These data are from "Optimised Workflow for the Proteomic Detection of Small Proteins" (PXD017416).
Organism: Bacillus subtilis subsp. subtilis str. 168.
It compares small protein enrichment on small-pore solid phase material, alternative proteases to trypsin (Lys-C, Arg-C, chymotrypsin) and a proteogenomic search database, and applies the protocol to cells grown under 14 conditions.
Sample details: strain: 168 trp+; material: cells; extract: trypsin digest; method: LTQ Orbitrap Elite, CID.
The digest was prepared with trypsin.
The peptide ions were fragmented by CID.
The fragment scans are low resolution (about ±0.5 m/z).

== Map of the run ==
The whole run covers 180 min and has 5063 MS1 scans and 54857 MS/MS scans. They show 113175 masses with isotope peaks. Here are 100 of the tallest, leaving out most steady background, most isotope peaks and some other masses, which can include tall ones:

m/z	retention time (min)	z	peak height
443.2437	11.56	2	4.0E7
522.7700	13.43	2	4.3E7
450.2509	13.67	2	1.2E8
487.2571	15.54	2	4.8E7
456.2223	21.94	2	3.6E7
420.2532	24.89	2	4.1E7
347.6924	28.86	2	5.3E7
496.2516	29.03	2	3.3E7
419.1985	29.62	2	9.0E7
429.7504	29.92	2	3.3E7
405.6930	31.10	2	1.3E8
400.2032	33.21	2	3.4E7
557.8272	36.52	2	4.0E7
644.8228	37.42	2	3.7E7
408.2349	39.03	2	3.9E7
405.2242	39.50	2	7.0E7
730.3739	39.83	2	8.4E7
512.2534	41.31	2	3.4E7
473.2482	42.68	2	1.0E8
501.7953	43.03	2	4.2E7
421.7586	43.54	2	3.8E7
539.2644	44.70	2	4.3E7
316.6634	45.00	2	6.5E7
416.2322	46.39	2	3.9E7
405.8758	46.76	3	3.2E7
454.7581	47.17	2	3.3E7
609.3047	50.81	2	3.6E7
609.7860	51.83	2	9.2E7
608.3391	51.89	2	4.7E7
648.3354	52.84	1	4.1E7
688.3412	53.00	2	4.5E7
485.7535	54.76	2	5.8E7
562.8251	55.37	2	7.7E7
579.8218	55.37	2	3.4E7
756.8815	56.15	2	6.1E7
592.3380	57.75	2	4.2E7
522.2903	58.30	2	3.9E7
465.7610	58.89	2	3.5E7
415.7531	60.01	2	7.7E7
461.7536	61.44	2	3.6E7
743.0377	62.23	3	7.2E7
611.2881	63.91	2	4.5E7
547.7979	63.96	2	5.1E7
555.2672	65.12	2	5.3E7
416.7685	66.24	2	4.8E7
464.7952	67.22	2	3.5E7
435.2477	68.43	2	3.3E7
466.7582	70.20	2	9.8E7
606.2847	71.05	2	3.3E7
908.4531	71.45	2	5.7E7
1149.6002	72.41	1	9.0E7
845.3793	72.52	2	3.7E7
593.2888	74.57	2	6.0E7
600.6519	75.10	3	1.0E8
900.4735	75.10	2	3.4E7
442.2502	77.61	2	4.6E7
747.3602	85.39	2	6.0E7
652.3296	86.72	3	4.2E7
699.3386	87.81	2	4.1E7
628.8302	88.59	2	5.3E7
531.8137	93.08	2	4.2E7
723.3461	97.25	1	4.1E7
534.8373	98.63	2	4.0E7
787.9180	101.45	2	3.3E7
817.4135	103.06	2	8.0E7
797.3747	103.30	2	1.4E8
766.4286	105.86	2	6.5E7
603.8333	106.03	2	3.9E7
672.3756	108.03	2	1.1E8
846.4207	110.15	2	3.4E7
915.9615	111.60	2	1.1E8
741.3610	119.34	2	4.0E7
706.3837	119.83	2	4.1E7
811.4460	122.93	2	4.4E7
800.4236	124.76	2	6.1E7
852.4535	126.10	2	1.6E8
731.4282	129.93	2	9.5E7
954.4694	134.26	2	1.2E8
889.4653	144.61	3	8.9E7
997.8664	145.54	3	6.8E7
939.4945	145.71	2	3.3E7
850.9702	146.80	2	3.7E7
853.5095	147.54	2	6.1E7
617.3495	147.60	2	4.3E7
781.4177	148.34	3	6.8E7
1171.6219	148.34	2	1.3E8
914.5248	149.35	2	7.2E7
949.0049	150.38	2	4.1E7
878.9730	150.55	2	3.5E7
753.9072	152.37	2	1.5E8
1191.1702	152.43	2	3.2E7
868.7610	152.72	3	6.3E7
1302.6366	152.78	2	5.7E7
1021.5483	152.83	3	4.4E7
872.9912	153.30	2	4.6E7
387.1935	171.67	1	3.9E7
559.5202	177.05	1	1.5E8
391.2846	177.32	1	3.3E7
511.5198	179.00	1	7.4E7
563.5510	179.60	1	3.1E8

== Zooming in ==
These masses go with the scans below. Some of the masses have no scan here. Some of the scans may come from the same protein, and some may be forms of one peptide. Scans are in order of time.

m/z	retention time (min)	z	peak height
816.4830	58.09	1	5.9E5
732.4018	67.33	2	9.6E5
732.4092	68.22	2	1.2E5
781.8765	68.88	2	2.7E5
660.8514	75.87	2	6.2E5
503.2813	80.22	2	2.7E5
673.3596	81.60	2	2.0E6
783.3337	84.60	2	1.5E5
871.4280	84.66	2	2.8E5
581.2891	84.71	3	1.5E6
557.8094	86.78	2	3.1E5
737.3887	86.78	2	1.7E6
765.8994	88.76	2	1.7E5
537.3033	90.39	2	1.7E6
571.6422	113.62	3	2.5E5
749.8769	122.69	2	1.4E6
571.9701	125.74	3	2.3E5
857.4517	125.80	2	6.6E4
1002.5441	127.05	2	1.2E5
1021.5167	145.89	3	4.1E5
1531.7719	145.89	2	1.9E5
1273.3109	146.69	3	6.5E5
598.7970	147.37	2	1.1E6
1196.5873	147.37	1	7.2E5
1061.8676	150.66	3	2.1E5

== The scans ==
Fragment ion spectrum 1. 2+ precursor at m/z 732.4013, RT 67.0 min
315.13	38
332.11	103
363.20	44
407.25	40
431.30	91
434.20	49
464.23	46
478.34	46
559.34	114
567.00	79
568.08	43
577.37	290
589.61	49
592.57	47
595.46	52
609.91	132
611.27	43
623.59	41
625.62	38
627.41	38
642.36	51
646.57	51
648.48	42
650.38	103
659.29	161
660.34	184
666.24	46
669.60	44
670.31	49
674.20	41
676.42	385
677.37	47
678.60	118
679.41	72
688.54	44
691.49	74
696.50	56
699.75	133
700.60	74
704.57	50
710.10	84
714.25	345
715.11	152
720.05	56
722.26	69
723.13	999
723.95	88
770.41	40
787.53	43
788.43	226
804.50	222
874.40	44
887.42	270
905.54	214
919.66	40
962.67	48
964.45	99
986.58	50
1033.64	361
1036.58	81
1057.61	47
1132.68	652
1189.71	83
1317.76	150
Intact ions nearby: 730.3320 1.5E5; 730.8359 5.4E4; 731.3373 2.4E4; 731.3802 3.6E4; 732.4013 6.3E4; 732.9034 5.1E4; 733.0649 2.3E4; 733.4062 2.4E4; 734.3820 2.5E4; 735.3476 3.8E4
Assigned peaks:
ion	m/z
y_3-NH3	315.13
y_3	332.11
b_4	407.25
y_4	431.30
b_5	478.34
y_6 or b_6-H2O	559.34
b_6	577.37
y_7-H2O	642.36
a_7	648.48
y_7	660.34
b_7	676.42
b_7 M+1	677.37
prec-H2O 2+	723.13
y_9-H2O	770.41
y_9	788.43
b_9	804.50
y_10	887.42
b_10	905.54
b_11	962.67
y_11	986.58
b_12	1033.64
y_12	1057.61
b_13	1132.68
b_14	1189.71
b_15	1317.76
Interpretation: GLHVAVVGATGAVGQQ - 99%
From: Aspartate-semialdehyde dehydrogenase (asd, Q04797)

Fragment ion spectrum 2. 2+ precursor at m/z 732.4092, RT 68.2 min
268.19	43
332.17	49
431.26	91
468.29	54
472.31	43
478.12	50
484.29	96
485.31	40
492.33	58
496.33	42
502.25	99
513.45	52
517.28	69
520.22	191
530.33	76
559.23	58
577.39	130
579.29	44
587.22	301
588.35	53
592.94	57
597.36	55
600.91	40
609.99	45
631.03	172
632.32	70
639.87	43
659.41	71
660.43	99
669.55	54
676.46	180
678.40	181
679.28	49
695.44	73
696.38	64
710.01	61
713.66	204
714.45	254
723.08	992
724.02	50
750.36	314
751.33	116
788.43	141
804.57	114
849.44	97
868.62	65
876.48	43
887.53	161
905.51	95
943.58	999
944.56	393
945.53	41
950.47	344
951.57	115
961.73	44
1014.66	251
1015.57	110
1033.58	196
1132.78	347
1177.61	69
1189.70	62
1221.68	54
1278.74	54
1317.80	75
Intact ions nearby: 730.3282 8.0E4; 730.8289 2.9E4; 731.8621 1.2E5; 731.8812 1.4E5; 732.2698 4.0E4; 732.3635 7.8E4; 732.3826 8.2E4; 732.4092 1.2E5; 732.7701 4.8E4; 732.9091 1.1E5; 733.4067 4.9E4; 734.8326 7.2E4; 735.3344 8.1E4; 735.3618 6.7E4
The same precursor as scan 1. Recurring here: that scan's b_13, b_14, b_15, y_3, y_4, y_7, y_9 and y_10.
Assigned peaks:
ion	m/z
y_3	332.17
y_4	431.26
y_5-H2O	484.29
y_5	502.25
y_6	559.23
b_6	577.39
y_7	660.43
b_7	676.46
y_8-NH3	714.45
prec-H2O 2+	723.08
y_9	788.43
b_9	804.57
y_10	887.53
b_10	905.51
b_12	1033.58
b_13	1132.78
b_14	1189.70
b_15	1317.80
Interpretation: GLHVAVVGATGAVGQQ - 90%
From: Aspartate-semialdehyde dehydrogenase (asd, Q04797)

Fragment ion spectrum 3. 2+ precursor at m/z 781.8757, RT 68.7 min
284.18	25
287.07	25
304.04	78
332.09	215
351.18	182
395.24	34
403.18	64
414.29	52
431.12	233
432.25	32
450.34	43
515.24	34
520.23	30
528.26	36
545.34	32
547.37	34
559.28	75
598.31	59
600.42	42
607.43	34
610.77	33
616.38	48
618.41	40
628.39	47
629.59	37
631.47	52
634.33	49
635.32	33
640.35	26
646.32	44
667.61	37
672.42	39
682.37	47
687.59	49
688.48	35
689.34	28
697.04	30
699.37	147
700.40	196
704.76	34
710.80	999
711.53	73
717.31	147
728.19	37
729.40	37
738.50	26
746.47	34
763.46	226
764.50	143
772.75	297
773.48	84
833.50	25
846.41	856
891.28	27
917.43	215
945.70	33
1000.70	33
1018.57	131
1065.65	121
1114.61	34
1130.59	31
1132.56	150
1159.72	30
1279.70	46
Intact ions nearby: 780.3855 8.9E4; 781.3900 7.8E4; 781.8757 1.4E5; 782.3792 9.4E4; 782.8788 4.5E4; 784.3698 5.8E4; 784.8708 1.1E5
Assigned peaks:
ion	m/z
b_3	284.18
y_2	304.04
b_4	431.12
b_4 M+1	432.25
y_4	520.23
b_5-NH3	528.26
b_5	545.34
y_5-H2O	616.38
a_6	618.41
b_6-H2O	628.39
y_5	634.33
y_11 2+	640.35
b_6	646.32
b_7-H2O	699.37
b_7-NH3	700.40
b_7	717.31
prec-H2O 2+	772.75
y_7	846.41
y_8	917.43
y_9	1018.57
y_10-H2O	1114.61
b_11	1130.59
y_10	1132.56
y_11	1279.70
Interpretation: VALFNTAPDNSEER - 99%
From: AB hydrolase superfamily protein YclE (yclE, P94407)

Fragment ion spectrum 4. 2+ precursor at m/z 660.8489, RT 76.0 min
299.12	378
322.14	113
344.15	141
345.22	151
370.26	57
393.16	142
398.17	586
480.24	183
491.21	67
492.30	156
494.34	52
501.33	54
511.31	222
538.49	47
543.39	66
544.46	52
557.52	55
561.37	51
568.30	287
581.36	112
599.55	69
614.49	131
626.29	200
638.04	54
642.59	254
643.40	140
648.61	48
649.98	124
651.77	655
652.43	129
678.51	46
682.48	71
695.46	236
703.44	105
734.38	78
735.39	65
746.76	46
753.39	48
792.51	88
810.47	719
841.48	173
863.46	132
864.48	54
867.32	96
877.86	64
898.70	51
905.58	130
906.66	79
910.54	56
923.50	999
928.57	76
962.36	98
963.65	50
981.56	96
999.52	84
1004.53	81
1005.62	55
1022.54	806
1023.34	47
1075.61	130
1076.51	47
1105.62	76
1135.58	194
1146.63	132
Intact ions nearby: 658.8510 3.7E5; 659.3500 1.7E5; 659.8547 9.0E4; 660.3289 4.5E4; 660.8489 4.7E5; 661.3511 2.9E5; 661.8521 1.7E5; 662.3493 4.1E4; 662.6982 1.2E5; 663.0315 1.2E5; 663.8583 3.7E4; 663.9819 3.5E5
Assigned peaks:
ion	m/z
b_3	299.12
y_2	322.14
a_4	370.26
y_3	393.16
b_4	398.17
y_4	480.24
b_5	511.31
y_10 2+	568.30
y_5	581.36
b_6	626.29
prec-H2O 2+	651.77
y_6	695.46
y_7	810.47
b_8	841.48
b_9-H2O	910.54
y_8	923.50
b_9	928.57
b_10-H2O	981.56
b_10	999.52
y_9-H2O	1004.53
y_9	1022.54
y_9 M+1	1023.34
y_10	1135.58
b_11	1146.63
Interpretation: (cam)-GAIVIDNTSAFR - 75%
From: Aspartate-semialdehyde dehydrogenase (asd, Q04797), if the peptide is right

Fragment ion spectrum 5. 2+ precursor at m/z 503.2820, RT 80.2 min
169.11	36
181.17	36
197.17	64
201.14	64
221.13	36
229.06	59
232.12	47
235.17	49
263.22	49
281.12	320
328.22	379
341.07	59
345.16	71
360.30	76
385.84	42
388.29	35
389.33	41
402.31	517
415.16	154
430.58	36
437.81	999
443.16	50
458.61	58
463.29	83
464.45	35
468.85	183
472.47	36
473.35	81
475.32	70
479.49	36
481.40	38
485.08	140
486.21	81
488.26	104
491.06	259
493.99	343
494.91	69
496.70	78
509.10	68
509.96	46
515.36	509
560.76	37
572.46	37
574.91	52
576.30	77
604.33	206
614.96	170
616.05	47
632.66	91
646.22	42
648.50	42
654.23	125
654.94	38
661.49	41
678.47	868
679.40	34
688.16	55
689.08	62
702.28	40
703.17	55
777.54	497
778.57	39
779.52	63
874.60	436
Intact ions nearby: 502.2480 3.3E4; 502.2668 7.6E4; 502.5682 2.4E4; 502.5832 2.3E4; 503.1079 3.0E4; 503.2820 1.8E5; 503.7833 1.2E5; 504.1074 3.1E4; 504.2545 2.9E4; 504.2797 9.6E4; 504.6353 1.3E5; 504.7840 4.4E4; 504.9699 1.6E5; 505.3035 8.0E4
Assigned peaks:
ion	m/z
a_2	201.14
b_2	229.06
y_2	232.12
b_3	328.22
y_4	402.31
y_8 2+	437.81
a_4	463.29
b_4-H2O	473.35
prec-H2O 2+	493.99
y_5	515.36
b_5	604.33
y_6	678.47
y_6 M+1	679.40
y_7	777.54
y_7 M+1	778.57
y_8	874.60
Interpretation: MPVYIGLGR - 99%
From: AB hydrolase superfamily protein YclE (yclE, P94407)

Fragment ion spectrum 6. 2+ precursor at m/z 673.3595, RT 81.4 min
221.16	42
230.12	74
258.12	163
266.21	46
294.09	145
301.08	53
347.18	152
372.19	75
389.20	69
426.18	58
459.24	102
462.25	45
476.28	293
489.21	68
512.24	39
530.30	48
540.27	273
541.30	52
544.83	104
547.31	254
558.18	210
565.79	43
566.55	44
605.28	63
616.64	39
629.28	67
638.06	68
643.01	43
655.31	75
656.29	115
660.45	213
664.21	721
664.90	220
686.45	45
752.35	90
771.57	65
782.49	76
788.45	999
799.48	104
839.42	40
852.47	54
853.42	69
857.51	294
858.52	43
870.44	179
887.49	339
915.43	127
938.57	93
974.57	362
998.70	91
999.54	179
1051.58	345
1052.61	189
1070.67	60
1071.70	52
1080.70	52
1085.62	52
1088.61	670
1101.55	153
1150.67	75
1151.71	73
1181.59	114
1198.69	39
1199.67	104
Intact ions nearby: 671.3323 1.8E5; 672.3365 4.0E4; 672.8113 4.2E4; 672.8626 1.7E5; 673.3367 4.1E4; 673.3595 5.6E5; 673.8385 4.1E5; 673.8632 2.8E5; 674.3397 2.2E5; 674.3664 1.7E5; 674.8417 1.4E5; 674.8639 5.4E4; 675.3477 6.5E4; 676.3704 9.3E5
Assigned peaks:
ion	m/z
a_2	230.12
b_2	258.12
y_3	347.18
b_3	372.19
b_4	459.24
y_4	476.28
b_5-H2O	540.27
y_10 2+	544.83
y_5	547.31
b_5	558.18
y_11 2+	638.06
y_6	660.45
prec-H2O 2+	664.21
b_6	686.45
b_7-NH3	782.49
y_7	788.45
b_7	799.48
b_8-H2O	852.47
b_8-NH3	853.42
b_8	870.44
y_8	887.49
y_9	974.57
b_9	999.54
y_10-H2O	1070.67
y_10-H2O M+1	1071.70
y_10	1088.61
b_11-H2O	1181.59
b_11	1199.67
Interpretation: AWNSVQIAESLK - 99%
From: Aspartate-semialdehyde dehydrogenase (asd, Q04797)

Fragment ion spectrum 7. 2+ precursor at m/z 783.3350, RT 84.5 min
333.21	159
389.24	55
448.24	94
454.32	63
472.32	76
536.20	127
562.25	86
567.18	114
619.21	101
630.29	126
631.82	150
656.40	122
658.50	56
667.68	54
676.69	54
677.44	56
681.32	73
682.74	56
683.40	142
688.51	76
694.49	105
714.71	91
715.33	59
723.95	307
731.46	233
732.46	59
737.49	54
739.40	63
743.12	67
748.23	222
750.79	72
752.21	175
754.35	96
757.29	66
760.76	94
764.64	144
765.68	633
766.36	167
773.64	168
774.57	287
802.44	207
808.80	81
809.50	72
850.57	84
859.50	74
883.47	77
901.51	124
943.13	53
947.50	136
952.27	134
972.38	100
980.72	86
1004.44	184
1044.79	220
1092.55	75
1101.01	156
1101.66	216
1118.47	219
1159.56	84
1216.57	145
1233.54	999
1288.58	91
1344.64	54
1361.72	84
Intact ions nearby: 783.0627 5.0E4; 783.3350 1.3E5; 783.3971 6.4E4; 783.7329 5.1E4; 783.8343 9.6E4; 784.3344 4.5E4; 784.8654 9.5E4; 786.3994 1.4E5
Assigned peaks:
ion	m/z
b_2	333.21
y_3-H2O	389.24
b_3	448.24
y_4	536.20
b_4	562.25
b_5	619.21
y_11 2+	681.32
y_5	683.40
a_6	754.35
y_6-H2O	766.36
prec-H2O 2+	774.57
b_7	883.47
y_7	947.50
y_8	1004.44
y_9	1118.47
b_9	1159.56
y_10	1233.54
b_10	1288.58
y_11-NH3	1344.64
y_11	1361.72
Interpretation: (cam)-FQDNGYTFEEMK - 85%
From: Aspartate-semialdehyde dehydrogenase (asd, Q04797)

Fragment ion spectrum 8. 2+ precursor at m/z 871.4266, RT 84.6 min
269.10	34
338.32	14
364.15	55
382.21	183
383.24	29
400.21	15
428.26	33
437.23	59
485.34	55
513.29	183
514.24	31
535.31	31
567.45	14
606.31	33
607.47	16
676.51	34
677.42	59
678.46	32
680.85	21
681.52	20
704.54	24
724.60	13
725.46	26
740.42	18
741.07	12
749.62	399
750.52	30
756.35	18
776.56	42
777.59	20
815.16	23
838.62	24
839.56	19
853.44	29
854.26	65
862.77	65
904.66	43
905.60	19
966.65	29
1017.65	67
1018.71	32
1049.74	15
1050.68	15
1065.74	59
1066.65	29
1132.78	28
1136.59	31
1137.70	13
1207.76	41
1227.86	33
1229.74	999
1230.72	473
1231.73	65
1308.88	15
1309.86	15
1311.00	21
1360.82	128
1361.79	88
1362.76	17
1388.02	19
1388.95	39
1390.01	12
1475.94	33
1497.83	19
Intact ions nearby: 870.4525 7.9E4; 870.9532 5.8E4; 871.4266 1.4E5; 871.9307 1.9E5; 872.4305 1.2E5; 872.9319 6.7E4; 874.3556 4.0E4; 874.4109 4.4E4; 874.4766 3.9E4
Assigned peaks:
ion	m/z
b_3-H2O	364.15
b_3	382.21
b_3 M+1	383.24
a_4	485.34
b_4	513.29
b_4 M+1	514.24
y_4	535.31
y_6	677.42
y_6 M+1	678.46
b_6	725.46
y_13 2+	749.62
y_7	776.56
y_7 M+1	777.59
y_14 2+	815.16
b_7	838.62
y_8	904.66
y_8 M+1	905.60
b_8	966.65
y_9	1017.65
y_9 M+1	1018.71
b_9	1065.74
b_9 M+1	1066.65
y_10	1132.78
b_10	1136.59
b_10 M+1	1137.70
b_11	1207.76
y_11	1229.74
y_11 M+1	1230.72
y_12	1360.82
y_12 M+1	1361.79
Interpretation: IMHMPDLQVAATC(cam)VR - 90%
From: Aspartate-semialdehyde dehydrogenase (asd, Q04797)

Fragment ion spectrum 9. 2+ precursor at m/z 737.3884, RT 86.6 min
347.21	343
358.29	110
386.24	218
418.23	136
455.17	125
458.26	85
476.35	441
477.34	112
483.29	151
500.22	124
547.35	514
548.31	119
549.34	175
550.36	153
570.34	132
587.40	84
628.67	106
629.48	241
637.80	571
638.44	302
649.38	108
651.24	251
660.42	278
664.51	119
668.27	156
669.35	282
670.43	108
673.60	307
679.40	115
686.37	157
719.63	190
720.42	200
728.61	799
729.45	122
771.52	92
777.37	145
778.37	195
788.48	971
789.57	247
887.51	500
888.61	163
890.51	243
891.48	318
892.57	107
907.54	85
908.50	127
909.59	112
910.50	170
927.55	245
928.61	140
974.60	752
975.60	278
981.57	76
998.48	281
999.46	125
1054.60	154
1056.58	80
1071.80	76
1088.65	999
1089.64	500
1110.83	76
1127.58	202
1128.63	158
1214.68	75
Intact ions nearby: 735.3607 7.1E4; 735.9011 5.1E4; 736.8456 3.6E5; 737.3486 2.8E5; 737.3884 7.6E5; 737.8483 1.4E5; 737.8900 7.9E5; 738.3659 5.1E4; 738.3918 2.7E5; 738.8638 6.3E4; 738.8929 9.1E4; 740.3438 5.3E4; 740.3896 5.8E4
Compared with scan 6, this peptide measures about 128.06 Da heavier. The peaks in common include that scan's y_4, y_5, y_6, y_7, y_8, y_9, y_10 and y_11 2+. Shifted by that mass: scan 6's b_2 to 386.24 (b_4 here), b_3 to 500.22 (b_5 here), b_4 to 587.40 (b_6 here), b_5 to 686.37 (b_7 here), b_7 to 927.55 (b_9 here).
Assigned peaks:
ion	m/z
y_3	347.21
a_4	358.29
b_4	386.24
y_4-H2O	458.26
y_4	476.35
y_4 M+1	477.34
b_5-NH3	483.29
b_5	500.22
y_5	547.35
y_5 M+1	548.31
b_6-NH3	570.34
b_6	587.40
y_11 2+	637.80
y_6	660.42
b_7-H2O	668.27
b_7-NH3	669.35
b_7-NH3 M+1	670.43
y_12 2+	673.60
b_7	686.37
prec-H2O 2+	728.61
y_7	788.48
y_7 M+1	789.57
y_8	887.51
y_8 M+1	888.61
b_9-NH3	910.50
b_9	927.55
b_9 M+1	928.61
y_9	974.60
y_9 M+1	975.60
b_10-NH3	981.57
b_10	998.48
b_10 M+1	999.46
y_10-NH3	1071.80
y_10	1088.65
y_10 M+1	1089.64
b_11	1127.58
b_11 M+1	1128.63
b_12	1214.68
Interpretation: GAAWNSVQIAESLK - 99%
From: Aspartate-semialdehyde dehydrogenase (asd, Q04797)

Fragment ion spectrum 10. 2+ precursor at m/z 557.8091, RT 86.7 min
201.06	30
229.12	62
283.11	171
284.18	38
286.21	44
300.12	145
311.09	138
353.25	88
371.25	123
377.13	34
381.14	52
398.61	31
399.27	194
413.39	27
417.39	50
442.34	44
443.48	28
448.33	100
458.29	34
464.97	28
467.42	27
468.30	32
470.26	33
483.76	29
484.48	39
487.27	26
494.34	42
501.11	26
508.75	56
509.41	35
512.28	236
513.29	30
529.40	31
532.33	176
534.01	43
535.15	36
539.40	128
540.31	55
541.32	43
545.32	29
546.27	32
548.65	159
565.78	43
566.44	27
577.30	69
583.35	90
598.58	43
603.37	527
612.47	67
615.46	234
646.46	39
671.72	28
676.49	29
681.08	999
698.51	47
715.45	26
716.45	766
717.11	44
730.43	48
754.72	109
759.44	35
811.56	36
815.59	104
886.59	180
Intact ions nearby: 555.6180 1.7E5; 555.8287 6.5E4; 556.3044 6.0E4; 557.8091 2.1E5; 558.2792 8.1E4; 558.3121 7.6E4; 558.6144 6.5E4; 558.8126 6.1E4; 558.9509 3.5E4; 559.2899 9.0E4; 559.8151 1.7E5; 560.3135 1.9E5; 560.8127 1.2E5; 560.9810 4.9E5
Assigned peaks:
ion	m/z
b_2	229.12
y_2-H2O	286.21
b_3	300.12
a_4	371.25
b_4	399.27
y_3	417.39
b_5-H2O	494.34
b_5	512.28
b_5 M+1	513.29
y_4	532.33
prec-H2O 2+	548.65
b_6	583.35
y_5	603.37
y_6	716.45
b_8	811.56
y_7	815.59
y_8	886.59
Interpretation: LDAVLADIER - 99%
From: AB hydrolase superfamily protein YclE (yclE, P94407)

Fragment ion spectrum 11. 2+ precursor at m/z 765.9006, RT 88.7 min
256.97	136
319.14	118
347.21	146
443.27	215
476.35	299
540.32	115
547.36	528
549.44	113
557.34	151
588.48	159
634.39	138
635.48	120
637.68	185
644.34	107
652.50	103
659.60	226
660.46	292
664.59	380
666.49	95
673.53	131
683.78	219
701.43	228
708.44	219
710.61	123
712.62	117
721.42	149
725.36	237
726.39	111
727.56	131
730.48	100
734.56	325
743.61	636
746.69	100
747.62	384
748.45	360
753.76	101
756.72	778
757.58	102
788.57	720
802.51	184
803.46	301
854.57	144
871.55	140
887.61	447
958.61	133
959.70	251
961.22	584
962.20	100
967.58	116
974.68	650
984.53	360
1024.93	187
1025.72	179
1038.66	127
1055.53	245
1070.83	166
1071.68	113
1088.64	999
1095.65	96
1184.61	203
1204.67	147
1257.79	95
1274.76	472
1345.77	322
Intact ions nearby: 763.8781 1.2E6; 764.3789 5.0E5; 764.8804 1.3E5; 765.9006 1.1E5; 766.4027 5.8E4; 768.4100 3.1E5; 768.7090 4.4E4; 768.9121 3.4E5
Against scan 9, this peptide measures about 57.02 Da heavier. Recurring here: scan 9's y_4, y_5, y_6, y_7, y_8, y_9, y_10 and y_12 2+. Moved by the same mass: scan 9's b_4 to 443.27, b_5 to 557.34, b_6 to 644.34, b_9 to 984.53, b_10 to 1055.53.
Assigned peaks:
ion	m/z
y_3	347.21
b_4	443.27
y_4	476.35
b_5-NH3	540.32
y_5	547.36
b_5	557.34
b_6	644.34
y_6	660.46
y_12 2+	673.53
b_7-H2O	725.36
prec-H2O 2+	756.72
y_7	788.57
b_8	871.55
y_8	887.61
b_9-NH3	967.58
y_9	974.68
b_9	984.53
b_10-NH3	1038.66
b_10	1055.53
y_10	1088.64
b_11	1184.61
y_11	1274.76
y_12	1345.77
Interpretation: (cam)-GAAWNSVQIAESLK - 75%
From: Aspartate-semialdehyde dehydrogenase (asd, Q04797), if the peptide is right

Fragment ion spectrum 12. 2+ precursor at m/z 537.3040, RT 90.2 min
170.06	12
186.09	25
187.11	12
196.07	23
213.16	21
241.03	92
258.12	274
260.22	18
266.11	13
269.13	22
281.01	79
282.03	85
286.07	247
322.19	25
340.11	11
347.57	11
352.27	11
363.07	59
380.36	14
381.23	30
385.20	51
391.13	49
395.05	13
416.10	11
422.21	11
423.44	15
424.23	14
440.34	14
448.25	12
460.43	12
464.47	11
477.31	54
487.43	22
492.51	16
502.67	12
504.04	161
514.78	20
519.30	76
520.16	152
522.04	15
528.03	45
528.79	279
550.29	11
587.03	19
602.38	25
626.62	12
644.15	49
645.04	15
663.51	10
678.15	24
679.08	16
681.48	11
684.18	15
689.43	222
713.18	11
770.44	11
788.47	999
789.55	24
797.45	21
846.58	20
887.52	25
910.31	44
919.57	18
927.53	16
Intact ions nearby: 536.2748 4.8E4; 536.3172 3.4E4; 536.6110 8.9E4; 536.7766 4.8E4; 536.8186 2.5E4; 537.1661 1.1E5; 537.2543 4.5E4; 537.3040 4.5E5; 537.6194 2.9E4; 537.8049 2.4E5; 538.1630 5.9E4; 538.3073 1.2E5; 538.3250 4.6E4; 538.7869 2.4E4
Assigned peaks:
ion	m/z
a_2	258.12
b_2-NH3	269.13
b_2	286.07
b_3	385.20
y_4	487.43
y_5	602.38
y_6	689.43
y_7	788.47
y_7 M+1	789.55
b_7-NH3	797.45
y_8	887.52
Interpretation: WVVSDNLLK - 99%
From: Aspartate-semialdehyde dehydrogenase (asd, Q04797)

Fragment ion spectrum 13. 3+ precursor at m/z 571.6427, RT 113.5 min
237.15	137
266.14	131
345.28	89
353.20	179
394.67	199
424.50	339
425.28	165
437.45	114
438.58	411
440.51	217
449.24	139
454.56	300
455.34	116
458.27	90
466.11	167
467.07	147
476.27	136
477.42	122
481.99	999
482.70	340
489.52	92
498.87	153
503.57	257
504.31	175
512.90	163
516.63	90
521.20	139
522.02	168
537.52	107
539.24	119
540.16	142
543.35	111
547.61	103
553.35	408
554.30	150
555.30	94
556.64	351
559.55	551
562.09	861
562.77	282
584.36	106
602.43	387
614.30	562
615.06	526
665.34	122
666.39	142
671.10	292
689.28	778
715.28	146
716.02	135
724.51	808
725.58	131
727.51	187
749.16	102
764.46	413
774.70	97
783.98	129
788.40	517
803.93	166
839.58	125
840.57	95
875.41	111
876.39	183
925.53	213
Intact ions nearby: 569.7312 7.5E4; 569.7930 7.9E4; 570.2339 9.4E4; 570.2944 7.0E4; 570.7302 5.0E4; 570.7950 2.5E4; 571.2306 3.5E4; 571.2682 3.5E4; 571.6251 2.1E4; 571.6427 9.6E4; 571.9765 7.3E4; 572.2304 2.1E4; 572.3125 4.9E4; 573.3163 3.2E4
Compared with scan 12, this peptide measures about 639.31 Da heavier. Shared peaks include that scan's y_5, y_6 and y_7. Moved by the same mass: that scan's b_2 to 925.53 (b_8 here).
Assigned peaks:
ion	m/z
y_7 2+	394.67
b_9 2+	512.90
y_9 2+	537.52
b_10 2+	556.64
y_5-H2O	584.36
y_5	602.43
b_11 2+	614.30
b_12 2+	671.10
y_6	689.28
y_13 2+	764.46
b_14 2+	783.98
y_7	788.40
b_8	925.53
Interpretation: ANGFHLWVVSDNLLK - 99%
From: Aspartate-semialdehyde dehydrogenase (asd, Q04797)

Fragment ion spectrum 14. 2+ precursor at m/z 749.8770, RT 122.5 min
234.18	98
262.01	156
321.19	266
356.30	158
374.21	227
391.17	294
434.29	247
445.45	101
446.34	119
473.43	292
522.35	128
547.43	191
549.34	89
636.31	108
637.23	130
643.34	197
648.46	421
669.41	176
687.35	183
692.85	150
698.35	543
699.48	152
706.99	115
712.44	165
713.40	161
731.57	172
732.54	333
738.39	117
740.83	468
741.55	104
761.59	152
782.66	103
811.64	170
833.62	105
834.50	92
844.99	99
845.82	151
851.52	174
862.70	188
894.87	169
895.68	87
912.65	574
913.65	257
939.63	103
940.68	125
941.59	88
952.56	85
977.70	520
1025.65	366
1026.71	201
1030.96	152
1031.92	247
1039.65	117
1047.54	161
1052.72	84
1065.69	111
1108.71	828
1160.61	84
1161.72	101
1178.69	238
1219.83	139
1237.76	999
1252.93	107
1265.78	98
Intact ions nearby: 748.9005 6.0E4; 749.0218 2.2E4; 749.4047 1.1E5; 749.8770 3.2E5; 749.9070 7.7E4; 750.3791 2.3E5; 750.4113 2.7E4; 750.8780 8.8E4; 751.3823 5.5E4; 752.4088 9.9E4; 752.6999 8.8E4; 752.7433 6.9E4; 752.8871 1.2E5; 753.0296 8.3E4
Assigned peaks:
ion	m/z
a_2 or y_2	234.18
y_3	321.19
b_3-NH3	374.21
b_3	391.17
y_4	434.29
b_4	522.35
y_5	547.43
b_5	637.23
y_6	648.46
b_6	738.39
prec-H2O 2+	740.83
y_7	761.59
b_7	851.52
y_8	862.70
b_8	952.56
y_9	977.70
b_9-H2O	1047.54
b_9	1065.69
y_10	1108.71
b_10-H2O	1160.61
b_10-NH3	1161.72
b_10	1178.69
y_11	1237.76
b_11	1265.78
Interpretation: NFEMDTLTLLSSK - 99%
From: Aspartate-semialdehyde dehydrogenase (asd, Q04797)

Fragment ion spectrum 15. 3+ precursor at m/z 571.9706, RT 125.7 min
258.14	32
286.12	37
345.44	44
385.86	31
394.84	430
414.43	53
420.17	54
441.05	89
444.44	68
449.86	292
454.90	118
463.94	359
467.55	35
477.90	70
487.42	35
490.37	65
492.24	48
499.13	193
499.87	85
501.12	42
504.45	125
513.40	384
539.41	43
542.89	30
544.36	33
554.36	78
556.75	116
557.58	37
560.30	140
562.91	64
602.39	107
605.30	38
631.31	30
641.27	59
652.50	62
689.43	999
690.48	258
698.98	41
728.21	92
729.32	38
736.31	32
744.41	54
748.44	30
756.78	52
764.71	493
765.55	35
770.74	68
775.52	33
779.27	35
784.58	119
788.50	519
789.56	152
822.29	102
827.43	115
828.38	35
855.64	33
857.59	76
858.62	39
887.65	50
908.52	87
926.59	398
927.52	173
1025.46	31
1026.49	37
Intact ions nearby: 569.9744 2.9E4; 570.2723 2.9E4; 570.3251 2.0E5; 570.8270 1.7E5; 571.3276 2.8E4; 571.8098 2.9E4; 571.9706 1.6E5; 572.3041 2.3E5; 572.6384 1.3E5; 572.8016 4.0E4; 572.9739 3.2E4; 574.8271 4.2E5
Against scan 13, this peptide measures about 0.98 Da heavier. Shared peaks include that scan's b_10 2+, y_5, y_6, y_7, y_7 2+ and y_13 2+.
Assigned peaks:
ion	m/z
y_7 2+	394.84
b_7 2+	414.43
y_8 2+	444.44
b_8-H2O 2+	454.90
b_8 2+	463.94
y_4	487.42
b_9-H2O 2+	504.45
b_9 2+	513.40
b_10 2+	556.75
y_5	602.39
b_6	641.27
y_6	689.43
y_6 M+1	690.48
b_13 2+	728.21
y_13 2+	764.71
b_14 2+	784.58
y_7	788.50
y_7 M+1	789.56
y_14 2+	822.29
b_7	827.43
b_7 M+1	828.38
y_8	887.65
b_8-H2O	908.52
b_8	926.59
b_8 M+1	927.52
b_9	1025.46
Interpretation: AN(deam)GFHLWVVSDNLLK - 85%
From: Aspartate-semialdehyde dehydrogenase (asd, Q04797)

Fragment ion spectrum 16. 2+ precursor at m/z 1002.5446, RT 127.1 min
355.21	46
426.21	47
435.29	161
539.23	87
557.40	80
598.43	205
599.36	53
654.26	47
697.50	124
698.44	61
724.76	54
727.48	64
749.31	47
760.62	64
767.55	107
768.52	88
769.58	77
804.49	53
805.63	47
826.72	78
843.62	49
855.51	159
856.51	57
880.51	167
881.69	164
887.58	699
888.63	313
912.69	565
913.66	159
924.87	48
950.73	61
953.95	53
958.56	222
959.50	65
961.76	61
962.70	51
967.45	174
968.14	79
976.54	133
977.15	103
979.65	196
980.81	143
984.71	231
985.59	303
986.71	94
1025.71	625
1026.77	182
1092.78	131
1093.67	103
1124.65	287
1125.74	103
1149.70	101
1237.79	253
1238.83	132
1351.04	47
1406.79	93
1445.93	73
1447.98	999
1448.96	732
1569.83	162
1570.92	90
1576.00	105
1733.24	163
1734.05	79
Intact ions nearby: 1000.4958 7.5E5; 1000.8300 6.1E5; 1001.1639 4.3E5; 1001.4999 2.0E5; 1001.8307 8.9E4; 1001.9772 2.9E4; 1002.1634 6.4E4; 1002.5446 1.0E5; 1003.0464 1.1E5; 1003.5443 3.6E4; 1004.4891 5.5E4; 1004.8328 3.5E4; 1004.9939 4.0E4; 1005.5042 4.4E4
Assigned peaks:
ion	m/z
y_3	435.29
b_6-H2O	539.23
b_6	557.40
y_4	598.43
y_4 M+1	599.36
b_7	654.26
y_5	697.50
y_5 M+1	698.44
y_13 2+	724.76
b_8-H2O	749.31
b_8	767.55
y_7	855.51
y_7 M+1	856.51
b_9	880.51
y_8	912.69
y_8 M+1	913.66
b_10-H2O	961.76
b_10	979.65
b_10 M+1	980.81
y_9	1025.71
y_9 M+1	1026.77
b_11	1092.78
b_11 M+1	1093.67
y_10	1124.65
y_10 M+1	1125.74
b_12	1149.70
y_11	1237.79
y_11 M+1	1238.83
y_12	1351.04
b_15	1406.79
y_13	1447.98
y_13 M+1	1448.96
b_16	1569.83
b_16 M+1	1570.92
y_15	1576.00
b_17	1733.24
b_17 M+1	1734.05
Interpretation: IEGEGAPILVIGSAVYYPR - 99%
From: AB hydrolase superfamily protein YclE (yclE, P94407)

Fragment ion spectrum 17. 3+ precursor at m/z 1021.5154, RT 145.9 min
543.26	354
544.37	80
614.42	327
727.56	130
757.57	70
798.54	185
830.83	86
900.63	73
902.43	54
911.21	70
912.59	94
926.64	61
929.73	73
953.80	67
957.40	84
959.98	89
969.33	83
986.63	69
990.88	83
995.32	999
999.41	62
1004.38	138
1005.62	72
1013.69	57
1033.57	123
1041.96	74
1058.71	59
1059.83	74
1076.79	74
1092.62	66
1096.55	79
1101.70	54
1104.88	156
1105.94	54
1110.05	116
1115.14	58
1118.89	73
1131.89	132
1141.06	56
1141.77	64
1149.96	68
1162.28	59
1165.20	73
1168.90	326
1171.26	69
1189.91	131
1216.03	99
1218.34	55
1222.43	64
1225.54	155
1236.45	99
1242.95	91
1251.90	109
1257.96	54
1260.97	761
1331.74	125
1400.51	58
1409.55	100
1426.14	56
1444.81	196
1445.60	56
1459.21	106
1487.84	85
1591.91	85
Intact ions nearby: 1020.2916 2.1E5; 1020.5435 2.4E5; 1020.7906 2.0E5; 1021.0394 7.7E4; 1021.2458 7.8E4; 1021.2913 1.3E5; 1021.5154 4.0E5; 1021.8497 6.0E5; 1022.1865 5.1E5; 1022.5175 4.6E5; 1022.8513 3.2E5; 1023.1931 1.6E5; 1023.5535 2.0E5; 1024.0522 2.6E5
Assigned peaks:
ion	m/z
y_5	543.26
y_5 M+1	544.37
y_6	614.42
y_7	727.56
y_8	798.54
y_9	926.64
y_10	1013.69
b_10	1033.57
b_24 2+	1168.90
b_25 2+	1225.54
b_26-H2O 2+	1251.90
b_26 2+	1260.97
b_13	1331.74
b_29 2+	1409.55
b_14	1444.81
b_15	1591.91
Interpretation: EASPESFEGVNIALFSAGGSVSQALAPEAVK - 90%
From: Aspartate-semialdehyde dehydrogenase (asd, Q04797)

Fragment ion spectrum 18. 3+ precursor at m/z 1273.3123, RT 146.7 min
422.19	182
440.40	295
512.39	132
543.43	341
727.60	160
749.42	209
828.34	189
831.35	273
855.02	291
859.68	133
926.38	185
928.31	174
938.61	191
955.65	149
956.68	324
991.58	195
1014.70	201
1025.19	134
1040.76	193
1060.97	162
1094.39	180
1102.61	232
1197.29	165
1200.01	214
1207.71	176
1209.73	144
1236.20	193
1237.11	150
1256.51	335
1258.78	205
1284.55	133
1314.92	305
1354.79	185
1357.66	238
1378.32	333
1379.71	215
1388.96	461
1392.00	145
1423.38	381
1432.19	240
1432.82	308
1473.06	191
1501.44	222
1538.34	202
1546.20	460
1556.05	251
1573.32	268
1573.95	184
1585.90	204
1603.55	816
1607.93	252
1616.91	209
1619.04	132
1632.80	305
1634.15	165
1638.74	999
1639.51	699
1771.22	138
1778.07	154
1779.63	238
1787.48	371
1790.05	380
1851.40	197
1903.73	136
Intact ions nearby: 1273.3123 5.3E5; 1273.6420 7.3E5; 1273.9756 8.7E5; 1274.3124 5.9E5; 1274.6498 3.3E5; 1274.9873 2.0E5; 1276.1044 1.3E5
Against scan 17, this peptide measures about 755.39 Da heavier. Recurring here: that scan's y_5, y_7 and y_9. Shifted by that mass, divided by the ion's charge: scan 17's b_24 2+ to 1546.20 (b_31 2+ here), b_26 2+ to 1638.74 (b_33 2+ here).
Assigned peaks:
ion	m/z
b_5-NH3	512.39
y_5	543.43
y_7	727.60
y_9	926.38
b_9-H2O	938.61
b_9	956.68
y_13	1256.51
y_29 2+	1432.19
b_31 2+	1546.20
y_17	1619.04
b_15	1632.80
b_33 2+	1638.74
b_36-H2O 2+	1778.07
Interpretation: GQELTVQEASPESFEGVNIALFSAGGSVSQALAPEAVK - 60%
From: Aspartate-semialdehyde dehydrogenase (asd, Q04797), if the peptide is right

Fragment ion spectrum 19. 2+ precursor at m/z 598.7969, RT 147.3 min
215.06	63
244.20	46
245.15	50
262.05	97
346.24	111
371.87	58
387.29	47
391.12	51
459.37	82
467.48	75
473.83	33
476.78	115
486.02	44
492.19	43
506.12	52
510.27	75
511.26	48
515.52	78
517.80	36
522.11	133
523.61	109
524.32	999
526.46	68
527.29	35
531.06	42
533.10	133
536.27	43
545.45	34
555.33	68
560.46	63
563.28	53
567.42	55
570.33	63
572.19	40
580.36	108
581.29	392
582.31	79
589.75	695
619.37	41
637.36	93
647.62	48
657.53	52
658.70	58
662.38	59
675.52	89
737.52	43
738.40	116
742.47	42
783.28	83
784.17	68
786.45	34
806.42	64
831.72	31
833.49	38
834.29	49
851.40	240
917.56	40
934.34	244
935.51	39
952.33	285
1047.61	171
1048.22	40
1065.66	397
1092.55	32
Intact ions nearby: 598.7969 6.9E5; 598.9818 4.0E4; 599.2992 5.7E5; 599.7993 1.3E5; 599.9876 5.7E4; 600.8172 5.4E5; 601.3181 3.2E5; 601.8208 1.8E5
Relative to scan 14, the neutral mass is about 302.16 Da lighter. Recurring here: scan 14's b_3, b_4, b_5, b_6, b_7, b_8 and b_9. Shifted by that mass: that scan's y_6 to 346.24 (y_3 here), y_7 to 459.37 (y_4 here), y_8 to 560.46 (y_5 here), y_9 to 675.52 (y_6 here), y_10 to 806.42 (y_7 here).
Assigned peaks:
ion	m/z
b_2-H2O	244.20
b_2	262.05
y_3	346.24
b_3	391.12
y_4	459.37
b_4	522.11
y_5	560.46
prec-H2O 2+	589.75
b_5-H2O	619.37
b_5	637.36
y_6-H2O	657.53
y_6	675.52
b_6	738.40
y_7	806.42
b_7-H2O	833.49
b_7-NH3	834.29
b_7	851.40
y_8-H2O	917.56
b_8-H2O	934.34
b_8	952.33
b_9-H2O	1047.61
b_9	1065.66
Interpretation: NFEMDTLTLL - 99%
From: Aspartate-semialdehyde dehydrogenase (asd, Q04797)

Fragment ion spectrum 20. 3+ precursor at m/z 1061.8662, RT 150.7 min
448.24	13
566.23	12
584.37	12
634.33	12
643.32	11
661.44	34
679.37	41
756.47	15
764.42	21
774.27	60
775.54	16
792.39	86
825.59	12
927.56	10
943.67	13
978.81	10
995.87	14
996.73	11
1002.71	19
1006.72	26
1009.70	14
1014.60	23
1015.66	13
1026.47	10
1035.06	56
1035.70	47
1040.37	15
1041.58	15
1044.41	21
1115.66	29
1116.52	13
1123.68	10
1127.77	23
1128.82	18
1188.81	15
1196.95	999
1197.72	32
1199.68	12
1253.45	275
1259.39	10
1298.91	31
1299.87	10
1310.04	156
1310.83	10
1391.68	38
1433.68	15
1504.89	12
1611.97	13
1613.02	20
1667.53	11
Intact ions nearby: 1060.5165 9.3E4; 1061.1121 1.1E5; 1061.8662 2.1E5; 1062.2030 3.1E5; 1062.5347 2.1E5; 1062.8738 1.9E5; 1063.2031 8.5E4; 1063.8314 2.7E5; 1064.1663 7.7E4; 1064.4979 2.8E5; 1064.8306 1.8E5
Assigned peaks:
ion	m/z
b_6-H2O	661.44
b_6	679.37
a_7	764.42
b_7-H2O	774.27
b_7	792.39
y_20 2+	1006.72
y_21 2+	1035.06
b_10	1115.66
b_10 M+1	1116.52
y_24 2+	1196.95
y_25 2+	1253.45
y_26 2+	1310.04
y_27 2+	1391.68
Interpretation: GTDEYIIPIIGDGALTGGMALEALNHIGDEK - 90%
From: 1-deoxy-D-xylulose-5-phosphate synthase (dxs, P54523)

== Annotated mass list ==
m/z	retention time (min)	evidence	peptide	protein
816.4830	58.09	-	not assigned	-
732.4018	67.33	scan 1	GLHVAVVGATGAVGQQ	asd
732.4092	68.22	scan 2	GLHVAVVGATGAVGQQ	asd
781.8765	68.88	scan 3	VALFNTAPDNSEER	yclE
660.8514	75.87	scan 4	(cam)-GAIVIDNTSAFR (uncertain)	asd, if the peptide is right
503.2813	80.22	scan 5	MPVYIGLGR	yclE
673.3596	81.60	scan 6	AWNSVQIAESLK	asd
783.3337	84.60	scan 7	(cam)-FQDNGYTFEEMK	asd
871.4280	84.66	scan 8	IMHMPDLQVAATC(cam)VR	asd
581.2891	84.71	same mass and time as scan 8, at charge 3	IMHMPDLQVAATC(cam)VR	asd
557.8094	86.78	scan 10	LDAVLADIER	yclE
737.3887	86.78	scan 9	GAAWNSVQIAESLK	asd
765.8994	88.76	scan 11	(cam)-GAAWNSVQIAESLK (uncertain)	asd, if the peptide is right
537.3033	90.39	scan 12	WVVSDNLLK	asd
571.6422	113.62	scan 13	ANGFHLWVVSDNLLK	asd
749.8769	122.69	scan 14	NFEMDTLTLLSSK	asd
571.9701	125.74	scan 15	AN(deam)GFHLWVVSDNLLK	asd
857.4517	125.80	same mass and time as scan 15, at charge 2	AN(deam)GFHLWVVSDNLLK	asd
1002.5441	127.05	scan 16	IEGEGAPILVIGSAVYYPR	yclE
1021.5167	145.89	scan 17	EASPESFEGVNIALFSAGGSVSQALAPEAVK	asd
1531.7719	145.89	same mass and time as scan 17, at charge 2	EASPESFEGVNIALFSAGGSVSQALAPEAVK	asd
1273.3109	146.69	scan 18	GQELTVQEASPESFEGVNIALFSAGGSVSQALAPEAVK (uncertain)	asd, if the peptide is right
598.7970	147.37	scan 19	NFEMDTLTLL	asd
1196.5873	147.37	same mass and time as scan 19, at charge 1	NFEMDTLTLL	asd
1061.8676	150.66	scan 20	GTDEYIIPIIGDGALTGGMALEALNHIGDEK	dxs

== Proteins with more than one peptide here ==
- Scans 1, 2, 6, 7, 8, 9, 12, 13, 14, 15, 17 and 19: 10 peptides of Aspartate-semialdehyde dehydrogenase (asd, Q04797). These scans cover residues 4-19, 28-40, 58-88, 210-221, 229-243 and 313-341 of its 346 residues. Scans 4, 11 and 18 may belong here too.
- Scans 3, 5, 10 and 16: 4 peptides of AB hydrolase superfamily protein YclE (yclE, P94407). These scans cover residues 18-36, 70-79, 115-128 and 222-230 of its 281 residues.